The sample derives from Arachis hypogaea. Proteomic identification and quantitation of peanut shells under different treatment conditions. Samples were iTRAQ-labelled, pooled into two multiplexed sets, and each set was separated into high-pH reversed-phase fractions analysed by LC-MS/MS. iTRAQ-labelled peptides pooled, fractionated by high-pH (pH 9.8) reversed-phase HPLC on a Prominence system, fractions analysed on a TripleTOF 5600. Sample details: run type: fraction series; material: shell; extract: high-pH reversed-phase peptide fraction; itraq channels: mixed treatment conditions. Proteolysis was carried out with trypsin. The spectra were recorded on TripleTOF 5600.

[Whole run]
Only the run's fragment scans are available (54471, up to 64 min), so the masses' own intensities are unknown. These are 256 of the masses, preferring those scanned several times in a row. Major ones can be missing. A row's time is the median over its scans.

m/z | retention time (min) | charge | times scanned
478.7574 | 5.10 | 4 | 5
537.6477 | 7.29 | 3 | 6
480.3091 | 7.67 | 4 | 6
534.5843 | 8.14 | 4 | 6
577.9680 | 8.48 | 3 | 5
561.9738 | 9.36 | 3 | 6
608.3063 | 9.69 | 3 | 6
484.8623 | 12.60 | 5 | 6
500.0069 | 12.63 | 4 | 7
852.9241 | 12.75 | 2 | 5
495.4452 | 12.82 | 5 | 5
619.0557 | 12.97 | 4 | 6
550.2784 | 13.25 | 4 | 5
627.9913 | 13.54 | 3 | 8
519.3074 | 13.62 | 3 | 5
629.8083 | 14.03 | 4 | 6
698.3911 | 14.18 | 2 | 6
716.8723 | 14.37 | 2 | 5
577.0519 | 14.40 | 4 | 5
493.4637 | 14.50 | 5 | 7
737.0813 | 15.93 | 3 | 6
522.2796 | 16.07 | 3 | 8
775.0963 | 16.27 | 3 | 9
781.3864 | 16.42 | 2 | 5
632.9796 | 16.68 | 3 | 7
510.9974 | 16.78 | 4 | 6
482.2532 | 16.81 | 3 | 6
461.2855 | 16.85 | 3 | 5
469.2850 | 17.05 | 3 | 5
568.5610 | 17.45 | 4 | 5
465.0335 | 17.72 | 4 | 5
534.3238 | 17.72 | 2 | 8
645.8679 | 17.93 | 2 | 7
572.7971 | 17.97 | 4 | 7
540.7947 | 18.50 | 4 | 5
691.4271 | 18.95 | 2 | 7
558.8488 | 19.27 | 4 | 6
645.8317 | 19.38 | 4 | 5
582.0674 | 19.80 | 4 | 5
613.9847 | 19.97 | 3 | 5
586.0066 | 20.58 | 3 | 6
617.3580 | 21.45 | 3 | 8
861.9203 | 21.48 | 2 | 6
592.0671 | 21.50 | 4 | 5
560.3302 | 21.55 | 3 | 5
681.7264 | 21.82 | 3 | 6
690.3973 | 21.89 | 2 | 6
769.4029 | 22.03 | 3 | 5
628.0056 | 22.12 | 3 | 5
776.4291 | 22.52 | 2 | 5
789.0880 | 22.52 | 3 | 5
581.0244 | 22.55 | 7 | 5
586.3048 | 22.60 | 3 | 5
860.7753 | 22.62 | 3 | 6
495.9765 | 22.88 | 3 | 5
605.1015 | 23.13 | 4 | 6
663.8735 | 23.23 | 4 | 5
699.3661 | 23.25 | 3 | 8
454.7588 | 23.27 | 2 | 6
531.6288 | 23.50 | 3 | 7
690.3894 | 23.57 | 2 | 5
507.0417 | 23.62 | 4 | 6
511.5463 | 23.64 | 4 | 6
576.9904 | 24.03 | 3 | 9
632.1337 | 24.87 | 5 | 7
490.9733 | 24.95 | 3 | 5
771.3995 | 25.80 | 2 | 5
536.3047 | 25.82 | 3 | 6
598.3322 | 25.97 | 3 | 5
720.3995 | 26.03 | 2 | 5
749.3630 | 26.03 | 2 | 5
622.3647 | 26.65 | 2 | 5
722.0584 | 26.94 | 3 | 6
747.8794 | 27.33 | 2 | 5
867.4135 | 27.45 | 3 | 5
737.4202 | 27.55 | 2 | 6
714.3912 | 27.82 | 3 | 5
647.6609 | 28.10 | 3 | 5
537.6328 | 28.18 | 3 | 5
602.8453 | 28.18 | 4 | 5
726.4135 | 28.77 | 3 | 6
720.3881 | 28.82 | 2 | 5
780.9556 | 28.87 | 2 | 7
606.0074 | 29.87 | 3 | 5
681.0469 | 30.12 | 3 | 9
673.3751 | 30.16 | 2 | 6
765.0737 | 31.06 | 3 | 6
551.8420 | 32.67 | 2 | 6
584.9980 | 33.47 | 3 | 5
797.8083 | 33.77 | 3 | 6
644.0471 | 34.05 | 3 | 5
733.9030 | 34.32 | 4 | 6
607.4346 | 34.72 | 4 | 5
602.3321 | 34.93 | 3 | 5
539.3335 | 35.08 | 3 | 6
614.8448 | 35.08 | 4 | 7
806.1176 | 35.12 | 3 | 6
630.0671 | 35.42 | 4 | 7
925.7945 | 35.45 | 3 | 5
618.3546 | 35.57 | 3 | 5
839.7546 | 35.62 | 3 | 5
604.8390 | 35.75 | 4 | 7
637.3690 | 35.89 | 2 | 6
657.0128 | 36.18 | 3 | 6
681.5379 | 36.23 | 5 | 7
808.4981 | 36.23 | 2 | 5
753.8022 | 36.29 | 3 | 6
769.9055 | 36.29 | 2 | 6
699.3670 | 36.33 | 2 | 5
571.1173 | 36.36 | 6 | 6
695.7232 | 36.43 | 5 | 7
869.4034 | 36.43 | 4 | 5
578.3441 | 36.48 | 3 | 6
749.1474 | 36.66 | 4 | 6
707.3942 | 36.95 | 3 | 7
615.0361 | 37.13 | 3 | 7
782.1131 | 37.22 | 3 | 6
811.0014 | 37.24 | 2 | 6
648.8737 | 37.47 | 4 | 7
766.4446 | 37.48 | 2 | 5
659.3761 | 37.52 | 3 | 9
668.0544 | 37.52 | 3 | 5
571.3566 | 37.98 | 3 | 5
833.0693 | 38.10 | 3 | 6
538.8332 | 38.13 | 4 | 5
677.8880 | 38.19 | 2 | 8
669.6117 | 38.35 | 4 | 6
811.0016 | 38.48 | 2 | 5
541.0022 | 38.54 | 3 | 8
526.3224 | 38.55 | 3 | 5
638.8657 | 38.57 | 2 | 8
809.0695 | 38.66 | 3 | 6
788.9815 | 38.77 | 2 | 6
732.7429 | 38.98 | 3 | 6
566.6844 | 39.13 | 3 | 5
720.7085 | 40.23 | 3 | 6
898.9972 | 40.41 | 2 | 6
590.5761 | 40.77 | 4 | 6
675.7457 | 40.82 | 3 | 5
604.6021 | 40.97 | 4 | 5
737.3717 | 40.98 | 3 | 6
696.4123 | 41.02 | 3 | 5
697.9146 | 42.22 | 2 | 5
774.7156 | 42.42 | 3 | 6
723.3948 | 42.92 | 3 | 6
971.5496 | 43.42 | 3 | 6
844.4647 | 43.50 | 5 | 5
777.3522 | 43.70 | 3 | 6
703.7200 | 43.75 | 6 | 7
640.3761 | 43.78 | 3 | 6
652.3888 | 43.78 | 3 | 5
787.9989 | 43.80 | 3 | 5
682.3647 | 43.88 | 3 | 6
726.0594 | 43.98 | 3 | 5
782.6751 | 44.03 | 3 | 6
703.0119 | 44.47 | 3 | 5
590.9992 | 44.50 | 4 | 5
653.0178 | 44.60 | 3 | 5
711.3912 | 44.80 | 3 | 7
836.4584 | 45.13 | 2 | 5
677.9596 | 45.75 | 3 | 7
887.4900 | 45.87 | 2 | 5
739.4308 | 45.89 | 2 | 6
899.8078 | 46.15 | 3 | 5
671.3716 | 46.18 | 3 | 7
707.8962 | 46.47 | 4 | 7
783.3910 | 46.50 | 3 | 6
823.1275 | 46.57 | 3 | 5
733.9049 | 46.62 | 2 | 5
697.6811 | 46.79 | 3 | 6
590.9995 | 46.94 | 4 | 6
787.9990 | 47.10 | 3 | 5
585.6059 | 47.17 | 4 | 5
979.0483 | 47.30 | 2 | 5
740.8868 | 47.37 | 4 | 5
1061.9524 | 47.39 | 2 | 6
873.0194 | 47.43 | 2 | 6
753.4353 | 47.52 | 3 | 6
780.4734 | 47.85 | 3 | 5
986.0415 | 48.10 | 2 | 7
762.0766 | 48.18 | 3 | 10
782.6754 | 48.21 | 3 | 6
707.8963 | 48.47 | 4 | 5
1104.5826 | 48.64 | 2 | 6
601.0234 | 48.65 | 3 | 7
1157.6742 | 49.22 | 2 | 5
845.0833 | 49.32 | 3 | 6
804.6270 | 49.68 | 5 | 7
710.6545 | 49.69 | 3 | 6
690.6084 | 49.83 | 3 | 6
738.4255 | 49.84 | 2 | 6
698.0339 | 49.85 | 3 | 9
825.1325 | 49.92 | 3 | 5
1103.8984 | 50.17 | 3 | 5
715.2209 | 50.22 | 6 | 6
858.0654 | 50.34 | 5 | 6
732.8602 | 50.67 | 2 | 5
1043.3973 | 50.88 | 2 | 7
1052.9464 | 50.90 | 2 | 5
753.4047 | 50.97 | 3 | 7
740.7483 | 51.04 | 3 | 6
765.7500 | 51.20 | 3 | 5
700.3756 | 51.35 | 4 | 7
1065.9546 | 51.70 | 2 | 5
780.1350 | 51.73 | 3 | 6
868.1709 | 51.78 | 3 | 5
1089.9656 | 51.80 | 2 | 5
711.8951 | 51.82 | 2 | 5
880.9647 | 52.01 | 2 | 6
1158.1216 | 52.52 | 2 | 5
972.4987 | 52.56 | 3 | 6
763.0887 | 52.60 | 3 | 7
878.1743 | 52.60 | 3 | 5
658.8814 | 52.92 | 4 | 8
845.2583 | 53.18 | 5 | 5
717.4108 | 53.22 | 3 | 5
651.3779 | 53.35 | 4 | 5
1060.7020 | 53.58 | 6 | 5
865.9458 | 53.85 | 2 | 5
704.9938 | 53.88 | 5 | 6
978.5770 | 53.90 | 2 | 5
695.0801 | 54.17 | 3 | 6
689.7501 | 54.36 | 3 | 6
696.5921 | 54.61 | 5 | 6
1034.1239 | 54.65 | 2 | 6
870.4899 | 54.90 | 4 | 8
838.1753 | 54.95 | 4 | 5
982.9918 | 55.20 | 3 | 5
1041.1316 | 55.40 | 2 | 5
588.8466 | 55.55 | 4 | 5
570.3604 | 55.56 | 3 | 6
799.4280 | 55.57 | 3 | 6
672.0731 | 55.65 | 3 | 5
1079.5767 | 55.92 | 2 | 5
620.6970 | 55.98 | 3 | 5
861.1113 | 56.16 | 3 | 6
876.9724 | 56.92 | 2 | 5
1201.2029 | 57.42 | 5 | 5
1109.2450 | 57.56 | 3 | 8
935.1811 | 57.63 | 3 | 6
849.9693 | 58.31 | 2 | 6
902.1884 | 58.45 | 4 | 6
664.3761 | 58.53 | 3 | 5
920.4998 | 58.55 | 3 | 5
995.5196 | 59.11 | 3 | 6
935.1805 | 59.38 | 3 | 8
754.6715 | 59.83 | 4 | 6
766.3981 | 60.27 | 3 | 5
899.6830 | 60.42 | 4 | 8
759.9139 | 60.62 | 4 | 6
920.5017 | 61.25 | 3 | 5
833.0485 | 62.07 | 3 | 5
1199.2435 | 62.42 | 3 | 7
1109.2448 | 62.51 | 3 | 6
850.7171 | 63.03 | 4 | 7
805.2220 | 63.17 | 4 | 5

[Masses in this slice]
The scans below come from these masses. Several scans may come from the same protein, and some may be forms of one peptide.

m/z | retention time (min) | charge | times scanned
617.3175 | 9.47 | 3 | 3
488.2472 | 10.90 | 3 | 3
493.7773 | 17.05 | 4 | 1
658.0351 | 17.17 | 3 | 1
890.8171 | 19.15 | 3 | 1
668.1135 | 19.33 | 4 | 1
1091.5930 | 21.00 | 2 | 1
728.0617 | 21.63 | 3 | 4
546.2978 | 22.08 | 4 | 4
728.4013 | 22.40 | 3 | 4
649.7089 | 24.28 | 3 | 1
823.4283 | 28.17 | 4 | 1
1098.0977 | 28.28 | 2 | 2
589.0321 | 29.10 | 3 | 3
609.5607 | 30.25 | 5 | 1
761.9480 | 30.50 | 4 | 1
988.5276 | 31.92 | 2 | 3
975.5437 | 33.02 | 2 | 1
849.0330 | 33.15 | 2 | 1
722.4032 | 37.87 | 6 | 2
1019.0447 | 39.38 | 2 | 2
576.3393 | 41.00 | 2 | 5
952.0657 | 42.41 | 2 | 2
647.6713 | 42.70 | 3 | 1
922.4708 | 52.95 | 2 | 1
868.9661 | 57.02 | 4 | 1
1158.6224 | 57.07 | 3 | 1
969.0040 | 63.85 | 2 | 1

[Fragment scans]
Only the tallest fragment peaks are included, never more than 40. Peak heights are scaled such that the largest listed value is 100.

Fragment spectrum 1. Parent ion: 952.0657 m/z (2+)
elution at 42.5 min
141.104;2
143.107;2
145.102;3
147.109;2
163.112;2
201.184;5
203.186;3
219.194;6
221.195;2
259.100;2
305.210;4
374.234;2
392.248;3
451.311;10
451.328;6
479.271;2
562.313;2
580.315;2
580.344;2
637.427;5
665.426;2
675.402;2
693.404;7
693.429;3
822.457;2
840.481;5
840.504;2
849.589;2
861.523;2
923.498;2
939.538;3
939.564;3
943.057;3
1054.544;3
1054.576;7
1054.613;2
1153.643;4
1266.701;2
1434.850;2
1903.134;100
Interpreted peaks: 451.311 = y1 | 637.427 = y3 | 392.248 = b1 | 479.271 = b2 | 580.315 = b3 | 693.404 = b4 | 840.481 = b5 | 939.538 = b6 | 1054.576 = b7 | 1153.643 = b8 | 1266.701 = b9 | 562.313 = b3-H2O | 675.402 = b4-H2O | 822.457 = b5-H2O | 943.057 = prec-H2O^2 | 1903.134 = prec | 305.210 = whole tag
Sequences that fit:
1. [iTRAQ8plex]-SSTLFVDVLSVK[iTRAQ8plex] - 0.99

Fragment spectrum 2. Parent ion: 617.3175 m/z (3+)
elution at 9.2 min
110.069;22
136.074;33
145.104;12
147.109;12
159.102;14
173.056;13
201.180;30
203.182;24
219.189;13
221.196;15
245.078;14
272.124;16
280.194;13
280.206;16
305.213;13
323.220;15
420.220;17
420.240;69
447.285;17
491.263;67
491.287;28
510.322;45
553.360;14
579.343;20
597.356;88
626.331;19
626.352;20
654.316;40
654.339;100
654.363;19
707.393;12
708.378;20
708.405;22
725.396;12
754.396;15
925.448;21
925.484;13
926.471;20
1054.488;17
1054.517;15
Interpreted peaks: 925.484 = y4 | 420.240 = b1 | 654.339 = b3 | 925.448 = b6 | 626.352 = a3 | 272.124 = int(VDG) | 305.213 = whole tag
Sequences that fit:
1. [iTRAQ8plex]-DFSVDGC[Carbamidomethyl]QWK[iTRAQ8plex] - 0.25

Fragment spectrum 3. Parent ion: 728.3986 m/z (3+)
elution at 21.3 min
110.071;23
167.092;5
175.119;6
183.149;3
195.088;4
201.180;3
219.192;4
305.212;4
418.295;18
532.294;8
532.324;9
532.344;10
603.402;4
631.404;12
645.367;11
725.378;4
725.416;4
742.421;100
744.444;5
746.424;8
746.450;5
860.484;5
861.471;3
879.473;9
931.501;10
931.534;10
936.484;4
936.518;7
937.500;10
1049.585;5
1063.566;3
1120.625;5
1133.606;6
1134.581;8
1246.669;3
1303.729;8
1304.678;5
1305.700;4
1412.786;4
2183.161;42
Interpreted peaks: 175.119 = y1 | 532.294 = y6 | 645.367 = y7 | 742.421 = y8 | 879.473 = y9 | 936.518 = y10 | 1049.585 = y11 | 1120.625 = y12 | 418.295 = b1 | 532.344 = b2 | 631.404 = b3 | 746.424 = b4 | 860.484 = b6 | 931.501 = b7 | 1133.606 = b9 | 1246.669 = b10 | 861.471 = y9-H2O | 1304.678 = y14-H2O | 603.402 = a3 | 167.092 = int(GH-CO) | 195.088 = int(GH) | 110.071 = imm. H | 305.212 = whole tag
Sequences that fit:
1. [iTRAQ8plex]-INVN[Deamidated]GGAMALGHPLGATGAR at M+1 - 0.90

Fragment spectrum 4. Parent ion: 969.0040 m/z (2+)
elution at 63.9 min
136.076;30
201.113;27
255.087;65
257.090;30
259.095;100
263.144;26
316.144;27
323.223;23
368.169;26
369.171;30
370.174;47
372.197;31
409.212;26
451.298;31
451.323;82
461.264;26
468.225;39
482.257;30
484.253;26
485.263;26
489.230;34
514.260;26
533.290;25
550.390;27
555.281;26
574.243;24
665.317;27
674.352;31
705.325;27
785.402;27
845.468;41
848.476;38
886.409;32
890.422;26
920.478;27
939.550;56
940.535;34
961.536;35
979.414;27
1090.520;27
Interpreted peaks: none made
Sequences that fit: unidentified

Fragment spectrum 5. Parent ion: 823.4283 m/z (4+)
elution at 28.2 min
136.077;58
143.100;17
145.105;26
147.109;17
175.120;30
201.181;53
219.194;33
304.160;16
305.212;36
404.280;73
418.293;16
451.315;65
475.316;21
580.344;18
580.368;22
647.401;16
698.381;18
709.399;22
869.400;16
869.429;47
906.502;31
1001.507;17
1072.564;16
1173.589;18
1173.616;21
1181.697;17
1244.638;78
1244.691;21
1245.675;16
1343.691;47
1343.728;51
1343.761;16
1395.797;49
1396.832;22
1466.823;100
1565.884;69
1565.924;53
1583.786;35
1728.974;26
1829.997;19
Interpreted peaks: 451.315 = y1 | 580.368 = y2 | 709.399 = y3 | 869.429 = y4 | 418.293 = b1 | 1181.697 = b5 | 1395.797 = b7 | 1466.823 = b8 | 1565.884 = b9 | 1728.974 = b10 | 1829.997 = b11 | 906.502 = b11-H2O^2 | 136.077 = imm. Y | 305.212 = whole tag
Sequences that fit:
1. [iTRAQ8plex]-LK[iTRAQ8plex]SDEVDAVYTYESNVC[Carbamidomethyl]EEK[iTRAQ8plex] - 0.99

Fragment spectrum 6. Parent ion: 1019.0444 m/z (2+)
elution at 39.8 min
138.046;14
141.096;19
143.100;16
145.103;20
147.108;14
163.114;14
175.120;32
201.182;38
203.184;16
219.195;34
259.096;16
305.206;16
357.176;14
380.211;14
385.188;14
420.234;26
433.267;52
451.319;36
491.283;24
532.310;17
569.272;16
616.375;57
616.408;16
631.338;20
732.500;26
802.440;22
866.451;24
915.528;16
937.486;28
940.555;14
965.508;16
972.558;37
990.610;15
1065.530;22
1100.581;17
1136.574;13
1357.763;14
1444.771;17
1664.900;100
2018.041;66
Interpreted peaks: 175.120 = y1 | 616.375 = y6 | 802.440 = y8 | 972.558 = y10 | 1357.763 = y14 | 1444.771 = y15 | 433.267 = b1 | 937.486 = b6 | 1065.530 = b7 | 1136.574 = b8 | 357.176 = int(AVAD)
Sequences that fit:
1. [iTRAQ8plex]-QC[Carbamidomethyl]SSGLQAVADVAASIR - 0.99

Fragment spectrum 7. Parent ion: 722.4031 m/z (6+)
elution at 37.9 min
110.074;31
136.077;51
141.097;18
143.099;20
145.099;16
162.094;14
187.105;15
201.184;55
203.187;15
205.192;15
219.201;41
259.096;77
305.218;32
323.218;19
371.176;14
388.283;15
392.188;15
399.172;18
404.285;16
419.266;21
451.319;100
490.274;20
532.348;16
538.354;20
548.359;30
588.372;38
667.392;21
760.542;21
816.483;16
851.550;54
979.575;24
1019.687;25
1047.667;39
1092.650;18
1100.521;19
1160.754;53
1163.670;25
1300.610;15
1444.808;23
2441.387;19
Interpreted peaks: 451.319 = y1 | 588.372 = y2 | 816.483 = y4 | 490.274 = y5^2 | 1092.650 = y6 | 1163.670 = y7 | 667.392 = y9^2 | 851.550 = b2 | 1047.667 = b4 | 1160.754 = b5 | 1444.808 = y10-H2O | 110.074 = imm. H | 136.077 = imm. Y
Sequences that fit:
1. [iTRAQ8plex]-NK[iTRAQ8plex]PVIPESGYRPPSEISPFYEGLALYDIHK[iTRAQ8plex] - 0.90

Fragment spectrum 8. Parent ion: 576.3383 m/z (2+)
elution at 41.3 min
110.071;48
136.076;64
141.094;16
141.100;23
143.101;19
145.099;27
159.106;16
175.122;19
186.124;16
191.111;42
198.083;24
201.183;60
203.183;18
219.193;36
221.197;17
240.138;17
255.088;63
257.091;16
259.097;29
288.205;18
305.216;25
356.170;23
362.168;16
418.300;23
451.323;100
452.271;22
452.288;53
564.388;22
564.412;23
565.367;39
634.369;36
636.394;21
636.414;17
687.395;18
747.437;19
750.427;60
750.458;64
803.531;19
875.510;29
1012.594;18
Interpreted peaks: 452.288 = b1 | 565.367 = b2 | 636.394 = b3 | 750.458 = b4
Sequences that fit:
1. [iTRAQ8plex]-FLANVANV - 0.90

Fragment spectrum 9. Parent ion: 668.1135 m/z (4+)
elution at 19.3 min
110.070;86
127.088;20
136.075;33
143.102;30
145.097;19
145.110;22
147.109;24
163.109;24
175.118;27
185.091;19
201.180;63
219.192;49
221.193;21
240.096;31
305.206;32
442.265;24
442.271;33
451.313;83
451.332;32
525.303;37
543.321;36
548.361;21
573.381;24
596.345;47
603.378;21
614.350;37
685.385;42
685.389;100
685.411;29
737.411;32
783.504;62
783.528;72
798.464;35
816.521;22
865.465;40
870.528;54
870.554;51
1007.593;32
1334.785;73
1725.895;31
Interpreted peaks: 175.118 = y1 | 573.381 = y5 | 783.504 = y7 | 870.528 = y8 | 1007.593 = y9 | 442.271 = b1 | 543.321 = b2 | 614.350 = b3 | 685.389 = b4 | 798.464 = b5 | 1725.895 = y15-H2O | 525.303 = b2-H2O | 596.345 = b3-H2O | 185.091 = int(SP) | 110.070 = imm. H | 136.075 = imm. Y
Sequences that fit:
1. [iTRAQ8plex]-HTAAIQQQYDTTHSPLAITLR - 0.99

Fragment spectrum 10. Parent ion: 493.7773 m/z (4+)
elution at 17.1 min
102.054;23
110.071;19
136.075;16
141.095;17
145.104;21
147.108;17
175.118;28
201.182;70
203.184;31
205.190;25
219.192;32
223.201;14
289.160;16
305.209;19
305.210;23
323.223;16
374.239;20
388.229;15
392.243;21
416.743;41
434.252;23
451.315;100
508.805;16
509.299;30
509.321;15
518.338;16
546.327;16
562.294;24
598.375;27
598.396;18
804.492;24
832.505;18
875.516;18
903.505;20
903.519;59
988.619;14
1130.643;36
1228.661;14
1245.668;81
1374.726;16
Interpreted peaks: 451.315 = y1 | 434.252 = b1 | 416.743 = b4^2 | 903.519 = b5 | 508.805 = b6^2 | 1130.643 = b7 | 1245.668 = b8 | 1374.726 = b9 | 562.294 = y7-NH3^2 | 102.054 = imm. E | 305.210 = whole tag
Sequences that fit:
1. [iTRAQ8plex]-ERLEAINDEFK[iTRAQ8plex] - 0.99

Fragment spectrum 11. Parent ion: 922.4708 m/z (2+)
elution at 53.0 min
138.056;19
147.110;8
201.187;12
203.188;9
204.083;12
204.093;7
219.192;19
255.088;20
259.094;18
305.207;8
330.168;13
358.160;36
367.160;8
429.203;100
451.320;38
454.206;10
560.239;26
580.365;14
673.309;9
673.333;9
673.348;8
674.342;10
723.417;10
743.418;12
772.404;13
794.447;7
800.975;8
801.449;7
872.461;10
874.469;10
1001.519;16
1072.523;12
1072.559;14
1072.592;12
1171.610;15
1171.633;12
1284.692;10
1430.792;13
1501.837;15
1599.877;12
Interpreted peaks: 451.320 = y1 | 580.365 = y2 | 743.418 = y3 | 872.461 = y4 | 1001.519 = y5 | 1072.559 = y6 | 1171.610 = y7 | 1284.692 = y8 | 1599.877 = y11 | 358.160 = b3 | 429.203 = b4 | 560.239 = b5 | 673.333 = b6 | 772.404 = b7 | 330.168 = a3 | 259.094 = int(EE)
Sequences that fit:
1. [Acetyl]-SDIAMLVAEEYEK[iTRAQ8plex] - 0.99

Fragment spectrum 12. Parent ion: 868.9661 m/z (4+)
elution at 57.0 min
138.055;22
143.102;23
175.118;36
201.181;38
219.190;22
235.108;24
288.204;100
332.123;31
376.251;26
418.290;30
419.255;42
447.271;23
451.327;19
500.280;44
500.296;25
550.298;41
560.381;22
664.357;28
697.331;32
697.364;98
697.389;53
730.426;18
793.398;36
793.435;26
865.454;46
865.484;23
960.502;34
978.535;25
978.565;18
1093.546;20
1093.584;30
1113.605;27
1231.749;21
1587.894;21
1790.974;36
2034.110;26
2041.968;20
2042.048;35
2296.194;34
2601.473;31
Interpreted peaks: 175.118 = y1 | 288.204 = y2 | 500.280 = y4 | 1231.749 = y7 | 730.426 = y9^2 | 1790.974 = y12 | 960.502 = y13^2 | 419.255 = b1 | 550.298 = b2 | 697.364 = b3 | 865.454 = b5 | 978.535 = b6 | 1093.584 = b7 | 235.108 = int(FS)
Sequences that fit:
1. [iTRAQ8plex]-NMFPAIDFSLIESDEDILWK[iTRAQ8plex]PDIR - 0.99

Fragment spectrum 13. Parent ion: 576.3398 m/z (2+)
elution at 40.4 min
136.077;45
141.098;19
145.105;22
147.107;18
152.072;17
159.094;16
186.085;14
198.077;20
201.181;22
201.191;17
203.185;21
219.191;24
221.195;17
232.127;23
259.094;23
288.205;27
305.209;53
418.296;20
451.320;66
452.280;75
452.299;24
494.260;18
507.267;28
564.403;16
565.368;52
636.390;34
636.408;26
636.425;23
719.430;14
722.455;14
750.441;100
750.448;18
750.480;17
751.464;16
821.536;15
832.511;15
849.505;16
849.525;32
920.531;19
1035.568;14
The same precursor as scan 8. Recurring here: that scan's b1, b2, b3 and b4.
Interpreted peaks: 232.127 = y2 | 452.280 = b1 | 565.368 = b2 | 636.408 = b3 | 750.448 = b4 | 849.505 = b5 | 722.455 = a4
Sequences that fit:
1. [iTRAQ8plex]-FLANVANV - 0.98

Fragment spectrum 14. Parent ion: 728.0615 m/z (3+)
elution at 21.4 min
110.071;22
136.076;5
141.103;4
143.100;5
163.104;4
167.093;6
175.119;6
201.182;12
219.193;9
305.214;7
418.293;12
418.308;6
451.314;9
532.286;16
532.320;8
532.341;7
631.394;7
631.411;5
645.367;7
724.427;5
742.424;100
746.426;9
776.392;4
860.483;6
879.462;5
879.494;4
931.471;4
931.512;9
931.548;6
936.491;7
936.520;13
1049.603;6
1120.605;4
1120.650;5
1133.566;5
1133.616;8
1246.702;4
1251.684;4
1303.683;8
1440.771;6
Interpreted peaks: 175.119 = y1 | 532.286 = y6 | 645.367 = y7 | 742.424 = y8 | 879.494 = y9 | 936.491 = y10 | 1049.603 = y11 | 1120.605 = y12 | 1251.684 = y13 | 776.392 = y17^2 | 418.293 = b1 | 532.341 = b2 | 631.411 = b3 | 746.426 = b4 | 860.483 = b6 | 931.512 = b7 | 1246.702 = b10 | 1303.683 = b11 | 1440.771 = b12 | 110.071 = imm. H | 305.214 = whole tag
Sequences that fit:
1. [iTRAQ8plex]-INVN[Deamidated]GGAMALGHPLGATGAR - 0.98

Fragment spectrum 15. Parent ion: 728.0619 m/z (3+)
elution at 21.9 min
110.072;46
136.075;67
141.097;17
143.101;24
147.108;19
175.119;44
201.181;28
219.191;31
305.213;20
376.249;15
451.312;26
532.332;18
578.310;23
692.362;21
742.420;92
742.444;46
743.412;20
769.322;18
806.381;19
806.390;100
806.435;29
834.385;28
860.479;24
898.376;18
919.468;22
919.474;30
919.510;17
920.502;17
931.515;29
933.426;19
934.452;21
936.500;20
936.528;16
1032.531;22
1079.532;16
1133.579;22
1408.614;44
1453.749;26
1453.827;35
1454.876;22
Same precursor as scan 14 and at about the same time. Shared peaks include scan 14's b6, b7, y1, y8 and y10.
Interpreted peaks: 175.119 = y1 | 742.420 = y8 | 936.500 = y10 | 860.479 = b6 | 931.515 = b7 | 919.474 = y10-NH3 | 110.072 = imm. H | 305.213 = whole tag
Sequences that fit:
1. [iTRAQ8plex]-INVN[Deamidated]GGAMALGHPLGATGAR - 0.85

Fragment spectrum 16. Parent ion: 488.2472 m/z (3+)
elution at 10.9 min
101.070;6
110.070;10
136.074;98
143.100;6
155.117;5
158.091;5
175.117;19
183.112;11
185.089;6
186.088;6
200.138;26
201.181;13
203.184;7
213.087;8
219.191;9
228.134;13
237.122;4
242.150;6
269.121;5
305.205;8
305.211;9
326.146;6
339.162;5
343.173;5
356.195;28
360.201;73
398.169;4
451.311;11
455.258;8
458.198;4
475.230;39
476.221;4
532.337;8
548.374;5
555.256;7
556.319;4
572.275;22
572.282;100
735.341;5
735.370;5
Interpreted peaks: none made
Sequences that fit: none found

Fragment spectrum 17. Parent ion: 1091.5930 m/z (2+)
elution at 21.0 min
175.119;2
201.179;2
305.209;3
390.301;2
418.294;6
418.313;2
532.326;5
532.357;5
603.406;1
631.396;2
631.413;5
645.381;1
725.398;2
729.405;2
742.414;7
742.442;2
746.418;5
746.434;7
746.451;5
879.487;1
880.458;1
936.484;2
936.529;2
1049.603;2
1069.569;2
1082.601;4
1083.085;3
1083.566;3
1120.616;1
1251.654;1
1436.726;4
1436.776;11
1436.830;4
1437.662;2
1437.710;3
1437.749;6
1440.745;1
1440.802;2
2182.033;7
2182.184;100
The same neutral mass as scan 15, in a different charge state. Shared peaks include scan 15's y1, y8 and y10.
Interpreted peaks: 175.119 = y1 | 742.414 = y8 | 879.487 = y9 | 936.484 = y10 | 1049.603 = y11 | 1120.616 = y12 | 1251.654 = y13 | 1436.726 = y16 | 418.294 = b1 | 532.326 = b2 | 631.413 = b3 | 746.434 = b4 | 1440.745 = b12 | 725.398 = y8-NH3 | 729.405 = b4-NH3 | 390.301 = a1 | 603.406 = a3 | 1082.601 = prec-H2O^2 | 1083.085 = prec-NH3^2 | 305.209 = whole tag
Sequences that fit:
1. [iTRAQ8plex]-INVN[Deamidated]GGAMALGHPLGATGAR - 0.99

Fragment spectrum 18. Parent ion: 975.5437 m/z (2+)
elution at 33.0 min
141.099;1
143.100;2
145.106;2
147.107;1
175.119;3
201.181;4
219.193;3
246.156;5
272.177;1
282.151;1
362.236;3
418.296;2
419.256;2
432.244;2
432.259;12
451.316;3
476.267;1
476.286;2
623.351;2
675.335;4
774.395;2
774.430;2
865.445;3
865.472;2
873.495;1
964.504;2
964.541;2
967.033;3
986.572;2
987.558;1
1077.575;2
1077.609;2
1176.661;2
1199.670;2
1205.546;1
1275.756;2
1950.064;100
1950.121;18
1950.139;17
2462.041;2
Interpreted peaks: 175.119 = y1 | 432.259 = y4 | 675.335 = y7 | 774.395 = y8 | 873.495 = y9 | 986.572 = y10 | 1199.670 = y12 | 362.236 = b1 | 419.256 = b2 | 476.286 = b3 | 623.351 = b4 | 865.445 = b6 | 964.504 = b7 | 1077.609 = b8 | 1176.661 = b9 | 1275.756 = b10 | 967.033 = prec-NH3^2 | 1950.064 = prec
Sequences that fit:
1. [iTRAQ8plex]-GGGFQNVLVVGADGLSR - 0.99

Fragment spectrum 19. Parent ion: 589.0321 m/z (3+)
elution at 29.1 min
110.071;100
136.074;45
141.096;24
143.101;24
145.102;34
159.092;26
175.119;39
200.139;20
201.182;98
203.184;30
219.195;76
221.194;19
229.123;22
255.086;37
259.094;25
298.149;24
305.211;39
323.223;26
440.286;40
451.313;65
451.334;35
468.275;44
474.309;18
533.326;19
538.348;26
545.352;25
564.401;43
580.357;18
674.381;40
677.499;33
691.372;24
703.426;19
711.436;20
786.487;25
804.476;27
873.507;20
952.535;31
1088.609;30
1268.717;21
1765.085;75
Interpreted peaks: 451.313 = y1 | 564.401 = y2 | 677.499 = y3 | 533.326 = b2 | 703.426 = b4 | 804.476 = b5 | 1088.609 = b7 | 1765.085 = prec | 110.071 = imm. H | 305.211 = whole tag
Sequences that fit:
1. [iTRAQ8plex]-EVGLTFHLLK[iTRAQ8plex] - 0.99

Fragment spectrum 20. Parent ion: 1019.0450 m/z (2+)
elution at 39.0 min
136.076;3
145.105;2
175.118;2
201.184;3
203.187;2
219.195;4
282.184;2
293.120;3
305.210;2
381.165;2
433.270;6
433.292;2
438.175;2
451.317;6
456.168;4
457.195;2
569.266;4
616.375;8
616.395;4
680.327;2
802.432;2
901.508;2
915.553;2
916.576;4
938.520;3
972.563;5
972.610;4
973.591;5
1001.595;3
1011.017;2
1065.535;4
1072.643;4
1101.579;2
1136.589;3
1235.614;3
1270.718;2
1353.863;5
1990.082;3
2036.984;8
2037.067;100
Same precursor as scan 6. The peaks in common include scan 6's b1, b7, b8, y1, y6, y8 and y10.
Interpreted peaks: 175.118 = y1 | 616.375 = y6 | 802.432 = y8 | 901.508 = y9 | 972.563 = y10 | 1270.718 = y13 | 433.270 = b1 | 680.327 = b3 | 1065.535 = b7 | 1136.589 = b8 | 1235.614 = b9 | 2037.067 = prec | 305.210 = whole tag
Sequences that fit:
1. [iTRAQ8plex]-QC[Carbamidomethyl]SSGLQAVADVAASIR - 0.99

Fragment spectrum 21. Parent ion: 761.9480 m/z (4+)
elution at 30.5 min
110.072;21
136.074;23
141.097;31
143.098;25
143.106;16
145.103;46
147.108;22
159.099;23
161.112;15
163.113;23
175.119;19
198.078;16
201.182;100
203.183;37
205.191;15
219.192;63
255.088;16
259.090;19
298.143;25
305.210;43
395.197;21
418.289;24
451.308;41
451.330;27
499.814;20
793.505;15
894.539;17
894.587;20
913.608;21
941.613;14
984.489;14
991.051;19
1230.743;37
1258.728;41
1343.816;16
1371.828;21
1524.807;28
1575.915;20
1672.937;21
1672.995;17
Interpreted peaks: 175.119 = y1 | 1575.915 = y12 | 1672.937 = y13 | 941.613 = b3 | 499.814 = b4^2 | 1258.728 = b6 | 1371.828 = b7 | 913.608 = a3 | 1230.743 = a6 | 136.074 = imm. Y | 305.210 = whole tag
Sequences that fit:
1. [iTRAQ8plex]-K[iTRAQ8plex]GFGPYLPPAEEAAISSLK[iTRAQ8plex]R at M+1 - 0.80

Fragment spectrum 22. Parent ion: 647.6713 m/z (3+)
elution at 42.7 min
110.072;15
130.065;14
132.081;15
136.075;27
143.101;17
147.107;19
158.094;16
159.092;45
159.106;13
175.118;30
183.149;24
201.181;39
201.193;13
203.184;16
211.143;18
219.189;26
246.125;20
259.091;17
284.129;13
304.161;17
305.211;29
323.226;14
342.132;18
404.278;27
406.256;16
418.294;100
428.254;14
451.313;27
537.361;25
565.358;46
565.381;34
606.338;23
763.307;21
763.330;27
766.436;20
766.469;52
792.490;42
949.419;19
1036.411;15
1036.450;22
Interpreted peaks: 175.118 = y1 | 304.161 = y2 | 763.330 = y6 | 949.419 = y7 | 1036.450 = y8 | 418.294 = b1 | 565.358 = b2 | 792.490 = b5 | 158.094 = y1-NH3 | 537.361 = a2 | 159.092 = imm. W | 305.211 = whole tag
Sequences that fit:
1. [iTRAQ8plex]-LFIGGISWDTNEER - 0.99

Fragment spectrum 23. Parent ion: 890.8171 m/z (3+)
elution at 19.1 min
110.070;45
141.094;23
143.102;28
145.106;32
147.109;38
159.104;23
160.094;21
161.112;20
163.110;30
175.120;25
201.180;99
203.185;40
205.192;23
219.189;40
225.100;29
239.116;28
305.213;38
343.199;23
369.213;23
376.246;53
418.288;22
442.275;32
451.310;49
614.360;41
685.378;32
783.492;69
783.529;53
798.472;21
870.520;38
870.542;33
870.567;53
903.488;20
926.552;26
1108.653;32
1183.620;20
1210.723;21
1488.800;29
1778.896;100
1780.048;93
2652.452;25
Interpreted peaks: 175.120 = y1 | 870.542 = y8 | 1108.653 = y10 | 442.275 = b1 | 614.360 = b3 | 343.199 = b4^2 | 798.472 = b5 | 926.552 = b6 | 110.070 = imm. H | 305.213 = whole tag
Sequences that fit:
1. [iTRAQ8plex]-HTAAIQQQYDTTHSPLAITLR at M+1 - 0.85

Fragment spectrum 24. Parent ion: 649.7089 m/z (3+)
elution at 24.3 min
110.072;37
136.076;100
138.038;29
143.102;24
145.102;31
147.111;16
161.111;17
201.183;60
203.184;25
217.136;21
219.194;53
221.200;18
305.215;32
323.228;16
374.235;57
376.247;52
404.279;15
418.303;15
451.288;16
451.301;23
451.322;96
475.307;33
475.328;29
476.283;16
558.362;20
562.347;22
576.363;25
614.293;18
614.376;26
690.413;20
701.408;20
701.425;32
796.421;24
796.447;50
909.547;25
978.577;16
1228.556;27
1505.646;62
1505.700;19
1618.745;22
Interpreted peaks: 451.322 = y1 | 476.283 = y5^2 | 376.247 = b1 | 576.363 = b3 | 796.447 = b5 | 909.547 = b6 | 562.347 = y2-NH3 | 690.413 = y3-NH3 | 558.362 = b3-H2O | 136.076 = imm. Y | 305.215 = whole tag
Sequences that fit:
1. [iTRAQ8plex]-AVTYGLSPFQQK[iTRAQ8plex] - 0.99

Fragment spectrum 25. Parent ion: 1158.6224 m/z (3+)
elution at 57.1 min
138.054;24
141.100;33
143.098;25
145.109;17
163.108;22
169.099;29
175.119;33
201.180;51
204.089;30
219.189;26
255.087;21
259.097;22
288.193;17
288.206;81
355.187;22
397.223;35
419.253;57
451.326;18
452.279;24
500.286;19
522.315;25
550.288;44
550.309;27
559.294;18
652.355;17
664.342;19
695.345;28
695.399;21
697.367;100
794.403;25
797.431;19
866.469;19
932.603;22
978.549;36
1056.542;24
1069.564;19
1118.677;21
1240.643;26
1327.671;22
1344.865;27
Interpreted peaks: 175.119 = y1 | 288.206 = y2 | 500.286 = y4 | 1118.677 = y6 | 419.253 = b1 | 550.288 = b2 | 697.367 = b3 | 794.403 = b4 | 978.549 = b6 | 1240.643 = b8 | 1327.671 = b9
Sequences that fit:
1. [iTRAQ8plex]-NMFPAIDFSLIESDEDILWK[iTRAQ8plex]PDIR at M+1 - 0.90

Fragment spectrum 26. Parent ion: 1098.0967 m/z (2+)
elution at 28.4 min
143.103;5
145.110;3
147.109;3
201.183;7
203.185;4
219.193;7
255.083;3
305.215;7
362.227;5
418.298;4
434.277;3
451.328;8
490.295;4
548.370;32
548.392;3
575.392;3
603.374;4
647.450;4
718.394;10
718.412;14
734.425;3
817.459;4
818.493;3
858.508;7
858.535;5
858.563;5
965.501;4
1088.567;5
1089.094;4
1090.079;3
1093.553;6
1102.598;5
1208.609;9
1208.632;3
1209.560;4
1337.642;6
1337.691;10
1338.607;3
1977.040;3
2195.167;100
Interpreted peaks: 548.370 = y2 | 647.450 = y3 | 858.535 = y5 | 1102.598 = y7 | 490.295 = b3 | 603.374 = b4 | 718.412 = b5 | 817.459 = b6 | 1208.609 = b9 | 1337.642 = b10 | 1089.094 = prec-H2O^2 | 2195.167 = prec | 305.215 = whole tag
Sequences that fit:
1. [iTRAQ8plex]-GAGLDVFEDEPNVPK[iTRAQ8plex] - 0.99

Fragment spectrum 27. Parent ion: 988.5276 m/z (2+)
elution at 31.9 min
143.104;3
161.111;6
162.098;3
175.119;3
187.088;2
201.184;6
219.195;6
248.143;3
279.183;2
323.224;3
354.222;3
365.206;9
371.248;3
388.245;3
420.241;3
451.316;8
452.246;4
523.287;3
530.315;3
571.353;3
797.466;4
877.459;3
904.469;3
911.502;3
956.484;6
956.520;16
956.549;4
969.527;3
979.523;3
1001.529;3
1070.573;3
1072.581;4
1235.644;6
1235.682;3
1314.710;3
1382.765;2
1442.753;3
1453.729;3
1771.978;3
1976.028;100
Interpreted peaks: 175.119 = y1 | 571.353 = y5 | 797.466 = y7 | 1001.529 = y9 | 1072.581 = y10 | 1235.644 = y11 | 1453.729 = y13 | 452.246 = b1 | 523.287 = b2 | 904.469 = b5 | 956.520 = prec-CH4SO^2 | 979.523 = prec-H2O^2 | 1976.028 = prec
Sequences that fit:
1. [iTRAQ8plex]-M[Oxidation]AAFYAGFPETVPVR - 0.90

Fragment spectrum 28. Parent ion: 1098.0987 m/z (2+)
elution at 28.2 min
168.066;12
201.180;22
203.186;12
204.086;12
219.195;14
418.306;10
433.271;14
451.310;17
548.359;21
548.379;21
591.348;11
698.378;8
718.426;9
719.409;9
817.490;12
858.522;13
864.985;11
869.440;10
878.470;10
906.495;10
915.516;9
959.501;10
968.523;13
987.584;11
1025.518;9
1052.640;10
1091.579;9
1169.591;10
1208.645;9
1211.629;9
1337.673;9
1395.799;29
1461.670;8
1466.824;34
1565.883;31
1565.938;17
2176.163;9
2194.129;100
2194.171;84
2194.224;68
Interpreted peaks: 451.310 = y1 | 548.379 = y2 | 858.522 = y5 | 987.584 = y6 | 433.271 = b2 | 1337.673 = b10
Sequences that fit:
1. [iTRAQ8plex]-GAGLDVFEDEPNVPK[iTRAQ8plex] - 0.90

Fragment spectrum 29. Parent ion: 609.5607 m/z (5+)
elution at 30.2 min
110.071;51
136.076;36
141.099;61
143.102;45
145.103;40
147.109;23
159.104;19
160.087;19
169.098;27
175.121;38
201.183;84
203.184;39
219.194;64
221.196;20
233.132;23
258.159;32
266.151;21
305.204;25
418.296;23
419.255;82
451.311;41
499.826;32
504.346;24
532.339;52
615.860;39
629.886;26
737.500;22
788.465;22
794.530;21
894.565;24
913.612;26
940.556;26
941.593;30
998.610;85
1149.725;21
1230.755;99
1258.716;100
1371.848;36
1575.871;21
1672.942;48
Interpreted peaks: 175.121 = y1 | 894.565 = y5 | 1149.725 = y8 | 1575.871 = y12 | 788.465 = y12^2 | 1672.942 = y13 | 737.500 = b1 | 794.530 = b2 | 941.593 = b3 | 998.610 = b4 | 1258.716 = b6 | 1371.848 = b7 | 913.612 = a3 | 136.076 = imm. Y
Sequences that fit:
1. [iTRAQ8plex]-K[iTRAQ8plex]GFGPYLPPAEEAAISSLK[iTRAQ8plex]R - 0.99

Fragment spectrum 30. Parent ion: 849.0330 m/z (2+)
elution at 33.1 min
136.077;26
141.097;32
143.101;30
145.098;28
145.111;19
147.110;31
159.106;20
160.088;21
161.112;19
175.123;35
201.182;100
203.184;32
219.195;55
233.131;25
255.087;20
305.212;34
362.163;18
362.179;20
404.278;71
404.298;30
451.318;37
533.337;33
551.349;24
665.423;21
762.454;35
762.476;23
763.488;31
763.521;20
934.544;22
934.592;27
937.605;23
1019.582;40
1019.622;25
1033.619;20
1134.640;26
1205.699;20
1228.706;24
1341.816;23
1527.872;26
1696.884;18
Interpreted peaks: 451.318 = y1 | 934.544 = y6 | 1033.619 = y7 | 404.278 = b1 | 551.349 = b2 | 763.488 = b4 | 762.476 = y4-H2O | 533.337 = b2-H2O | 1228.706 = b9-H2O | 305.212 = whole tag
Sequences that fit:
1. [iTRAQ8plex]-VFLVGPESLK[iTRAQ8plex] - 0.99

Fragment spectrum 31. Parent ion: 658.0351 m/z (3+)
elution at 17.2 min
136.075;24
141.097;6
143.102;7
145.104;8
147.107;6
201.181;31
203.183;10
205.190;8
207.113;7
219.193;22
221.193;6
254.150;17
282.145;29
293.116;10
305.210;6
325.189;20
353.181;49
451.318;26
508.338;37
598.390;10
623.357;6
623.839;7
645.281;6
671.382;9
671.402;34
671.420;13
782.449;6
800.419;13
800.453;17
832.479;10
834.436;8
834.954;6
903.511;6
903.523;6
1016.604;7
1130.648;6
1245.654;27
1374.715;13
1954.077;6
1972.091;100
Same neutral mass as scan 10, at another charge and at about the same time. Shared peaks include scan 10's b5, b7, b8, b9 and y1.
Interpreted peaks: 451.318 = y1 | 598.390 = y2 | 832.479 = b4 | 903.523 = b5 | 1016.604 = b6 | 1130.648 = b7 | 1245.654 = b8 | 1374.715 = b9 | 1972.091 = prec | 305.210 = whole tag
Sequences that fit:
1. [iTRAQ8plex]-ERLEAINDEFK[iTRAQ8plex] - 0.99

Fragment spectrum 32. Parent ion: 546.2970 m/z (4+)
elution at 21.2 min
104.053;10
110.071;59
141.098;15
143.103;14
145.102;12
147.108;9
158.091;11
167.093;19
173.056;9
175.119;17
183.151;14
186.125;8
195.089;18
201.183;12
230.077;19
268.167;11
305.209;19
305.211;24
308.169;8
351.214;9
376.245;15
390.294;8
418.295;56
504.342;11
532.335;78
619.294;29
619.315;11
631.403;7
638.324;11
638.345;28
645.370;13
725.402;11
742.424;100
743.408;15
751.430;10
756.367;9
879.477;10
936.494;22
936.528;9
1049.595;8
The same neutral mass as scan 14, at another charge and at about the same time. Shared peaks include scan 14's b2, b3, y1, y7, y8, y9, y10 and y11.
Interpreted peaks: 175.119 = y1 | 645.370 = y7 | 742.424 = y8 | 879.477 = y9 | 936.494 = y10 | 1049.595 = y11 | 418.295 = b1 | 532.335 = b2 | 631.403 = b3 | 158.091 = y1-NH3 | 725.402 = y8-NH3 | 390.294 = a1 | 504.342 = a2 | 167.093 = int(GH-CO) | 173.056 = int(N[Deamidated]G) | 195.089 = int(GH) | 230.077 = int(N[Deamidated]GG) | 268.167 = int(PLG) | 308.169 = int(LGH) | 104.053 = imm. M | 110.071 = imm. H | 305.211 = whole tag
Sequences that fit:
1. [iTRAQ8plex]-INVN[Deamidated]GGAMALGHPLGATGAR - 0.75

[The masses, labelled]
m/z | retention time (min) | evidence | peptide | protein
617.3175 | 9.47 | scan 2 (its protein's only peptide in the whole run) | [iTRAQ8plex]-DFSVDGC[Carbamidomethyl]QWK[iTRAQ8plex] (only a guess) | Xyloglucan endotransglucosylase/hydrolase (A0A444Z7E8), if the peptide is right (rests on one peptide)
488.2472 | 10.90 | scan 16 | not assigned | -
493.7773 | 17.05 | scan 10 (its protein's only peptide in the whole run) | [iTRAQ8plex]-ERLEAINDEFK[iTRAQ8plex] | Succinate dehydrogenase [ubiquinone] iron-sulfur subunit, mitochondrial (A0A444YT04) (rests on one peptide)
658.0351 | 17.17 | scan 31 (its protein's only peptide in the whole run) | [iTRAQ8plex]-ERLEAINDEFK[iTRAQ8plex] | Succinate dehydrogenase [ubiquinone] iron-sulfur subunit, mitochondrial (A0A444YT04) (rests on one peptide)
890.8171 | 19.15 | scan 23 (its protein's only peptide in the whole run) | [iTRAQ8plex]-HTAAIQQQYDTTHSPLAITLR at M+1 | Enhancer of mRNA-decapping protein 4 WD40 repeat region domain-containing protein (A0A444ZD55) (rests on one peptide)
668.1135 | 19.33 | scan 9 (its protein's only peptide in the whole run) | [iTRAQ8plex]-HTAAIQQQYDTTHSPLAITLR | Enhancer of mRNA-decapping protein 4 WD40 repeat region domain-containing protein (A0A444ZD55) (rests on one peptide)
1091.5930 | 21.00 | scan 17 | [iTRAQ8plex]-INVN[Deamidated]GGAMALGHPLGATGAR | PKT
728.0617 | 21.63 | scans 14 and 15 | [iTRAQ8plex]-INVN[Deamidated]GGAMALGHPLGATGAR | PKT
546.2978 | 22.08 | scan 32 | [iTRAQ8plex]-INVN[Deamidated]GGAMALGHPLGATGAR (uncertain) | PKT, if the peptide is right
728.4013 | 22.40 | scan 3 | [iTRAQ8plex]-INVN[Deamidated]GGAMALGHPLGATGAR at M+1 | PKT
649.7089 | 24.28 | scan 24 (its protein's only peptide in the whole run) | [iTRAQ8plex]-AVTYGLSPFQQK[iTRAQ8plex] | Cytochrome b-c1 complex subunit 8 (A0A445EVJ9) (rests on one peptide)
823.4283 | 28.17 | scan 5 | [iTRAQ8plex]-LK[iTRAQ8plex]SDEVDAVYTYESNVC[Carbamidomethyl]EEK[iTRAQ8plex] | MD-2-related lipid-recognition domain-containing protein (A0A444YE32)
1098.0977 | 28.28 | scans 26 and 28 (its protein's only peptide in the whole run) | [iTRAQ8plex]-GAGLDVFEDEPNVPK[iTRAQ8plex] | glyoxylate reductase (NADP(+)) (A0A444XD46) (rests on one peptide)
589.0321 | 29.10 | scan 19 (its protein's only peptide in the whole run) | [iTRAQ8plex]-EVGLTFHLLK[iTRAQ8plex] | trihydroxystilbene synthase (A0A444YRY3) (rests on one peptide)
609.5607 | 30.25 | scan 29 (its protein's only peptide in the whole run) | [iTRAQ8plex]-K[iTRAQ8plex]GFGPYLPPAEEAAISSLK[iTRAQ8plex]R | Elongation factor 1-gamma (A0A445EF60) (rests on one peptide)
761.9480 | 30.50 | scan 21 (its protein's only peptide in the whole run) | [iTRAQ8plex]-K[iTRAQ8plex]GFGPYLPPAEEAAISSLK[iTRAQ8plex]R at M+1 (uncertain) | Elongation factor 1-gamma (A0A445EF60), if the peptide is right (rests on one peptide)
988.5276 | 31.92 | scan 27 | [iTRAQ8plex]-M[Oxidation]AAFYAGFPETVPVR | PKT
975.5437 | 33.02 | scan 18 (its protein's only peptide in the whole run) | [iTRAQ8plex]-GGGFQNVLVVGADGLSR | beta-ketoacyl-[acyl-carrier-protein] synthase III (A0A445BQK3) (rests on one peptide)
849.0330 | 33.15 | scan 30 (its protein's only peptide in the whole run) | [iTRAQ8plex]-VFLVGPESLK[iTRAQ8plex] | Alpha-1,3-mannosyl-glycoprotein 2-beta-N-acetylglucosaminyltransferase (A0A445EWX8) (rests on one peptide)
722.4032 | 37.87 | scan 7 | [iTRAQ8plex]-NK[iTRAQ8plex]PVIPESGYRPPSEISPFYEGLALYDIHK[iTRAQ8plex] | 2-oxoglutarate-dependent dioxygenase DAO (A0A445ECP4)
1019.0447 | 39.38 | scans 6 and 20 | [iTRAQ8plex]-QC[Carbamidomethyl]SSGLQAVADVAASIR | PKT
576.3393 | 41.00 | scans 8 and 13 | [iTRAQ8plex]-FLANVANV | 2-oxoglutarate-dependent dioxygenase DAO (A0A445ECP4)
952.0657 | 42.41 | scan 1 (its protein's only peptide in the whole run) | [iTRAQ8plex]-SSTLFVDVLSVK[iTRAQ8plex] | Prephenate/arogenate dehydrogenase domain-containing protein (A0A445C535) (rests on one peptide)
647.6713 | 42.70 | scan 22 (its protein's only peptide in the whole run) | [iTRAQ8plex]-LFIGGISWDTNEER | RRM domain-containing protein (A0A444YFV6) (rests on one peptide)
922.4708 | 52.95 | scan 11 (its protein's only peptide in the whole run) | [Acetyl]-SDIAMLVAEEYEK[iTRAQ8plex] | Uncharacterized protein (A0A445DS49) (rests on one peptide)
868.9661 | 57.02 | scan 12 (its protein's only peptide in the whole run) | [iTRAQ8plex]-NMFPAIDFSLIESDEDILWK[iTRAQ8plex]PDIR | Phosphoglycerate mutase-like protein (A0A445C914) (rests on one peptide)
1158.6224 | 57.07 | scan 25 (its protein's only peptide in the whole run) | [iTRAQ8plex]-NMFPAIDFSLIESDEDILWK[iTRAQ8plex]PDIR at M+1 | Phosphoglycerate mutase-like protein (A0A445C914) (rests on one peptide)
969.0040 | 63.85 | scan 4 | not assigned | -

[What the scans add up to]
- Scans 3, 6, 14, 15, 17, 20 and 27: 3 peptides of acetyl-CoA C-acyltransferase (PKT, A0A0R4UXQ1). These scans cover residues 119-133, 138-154 and 383-402 of its 463 residues. Scan 32 may belong here too.
- Scans 7, 8 and 13: 2 peptides of 2-oxoglutarate-dependent dioxygenase DAO (Ahy_A02g007594, A0A445ECP4). These scans cover residues 81-110 and 308-315 of its 315 residues.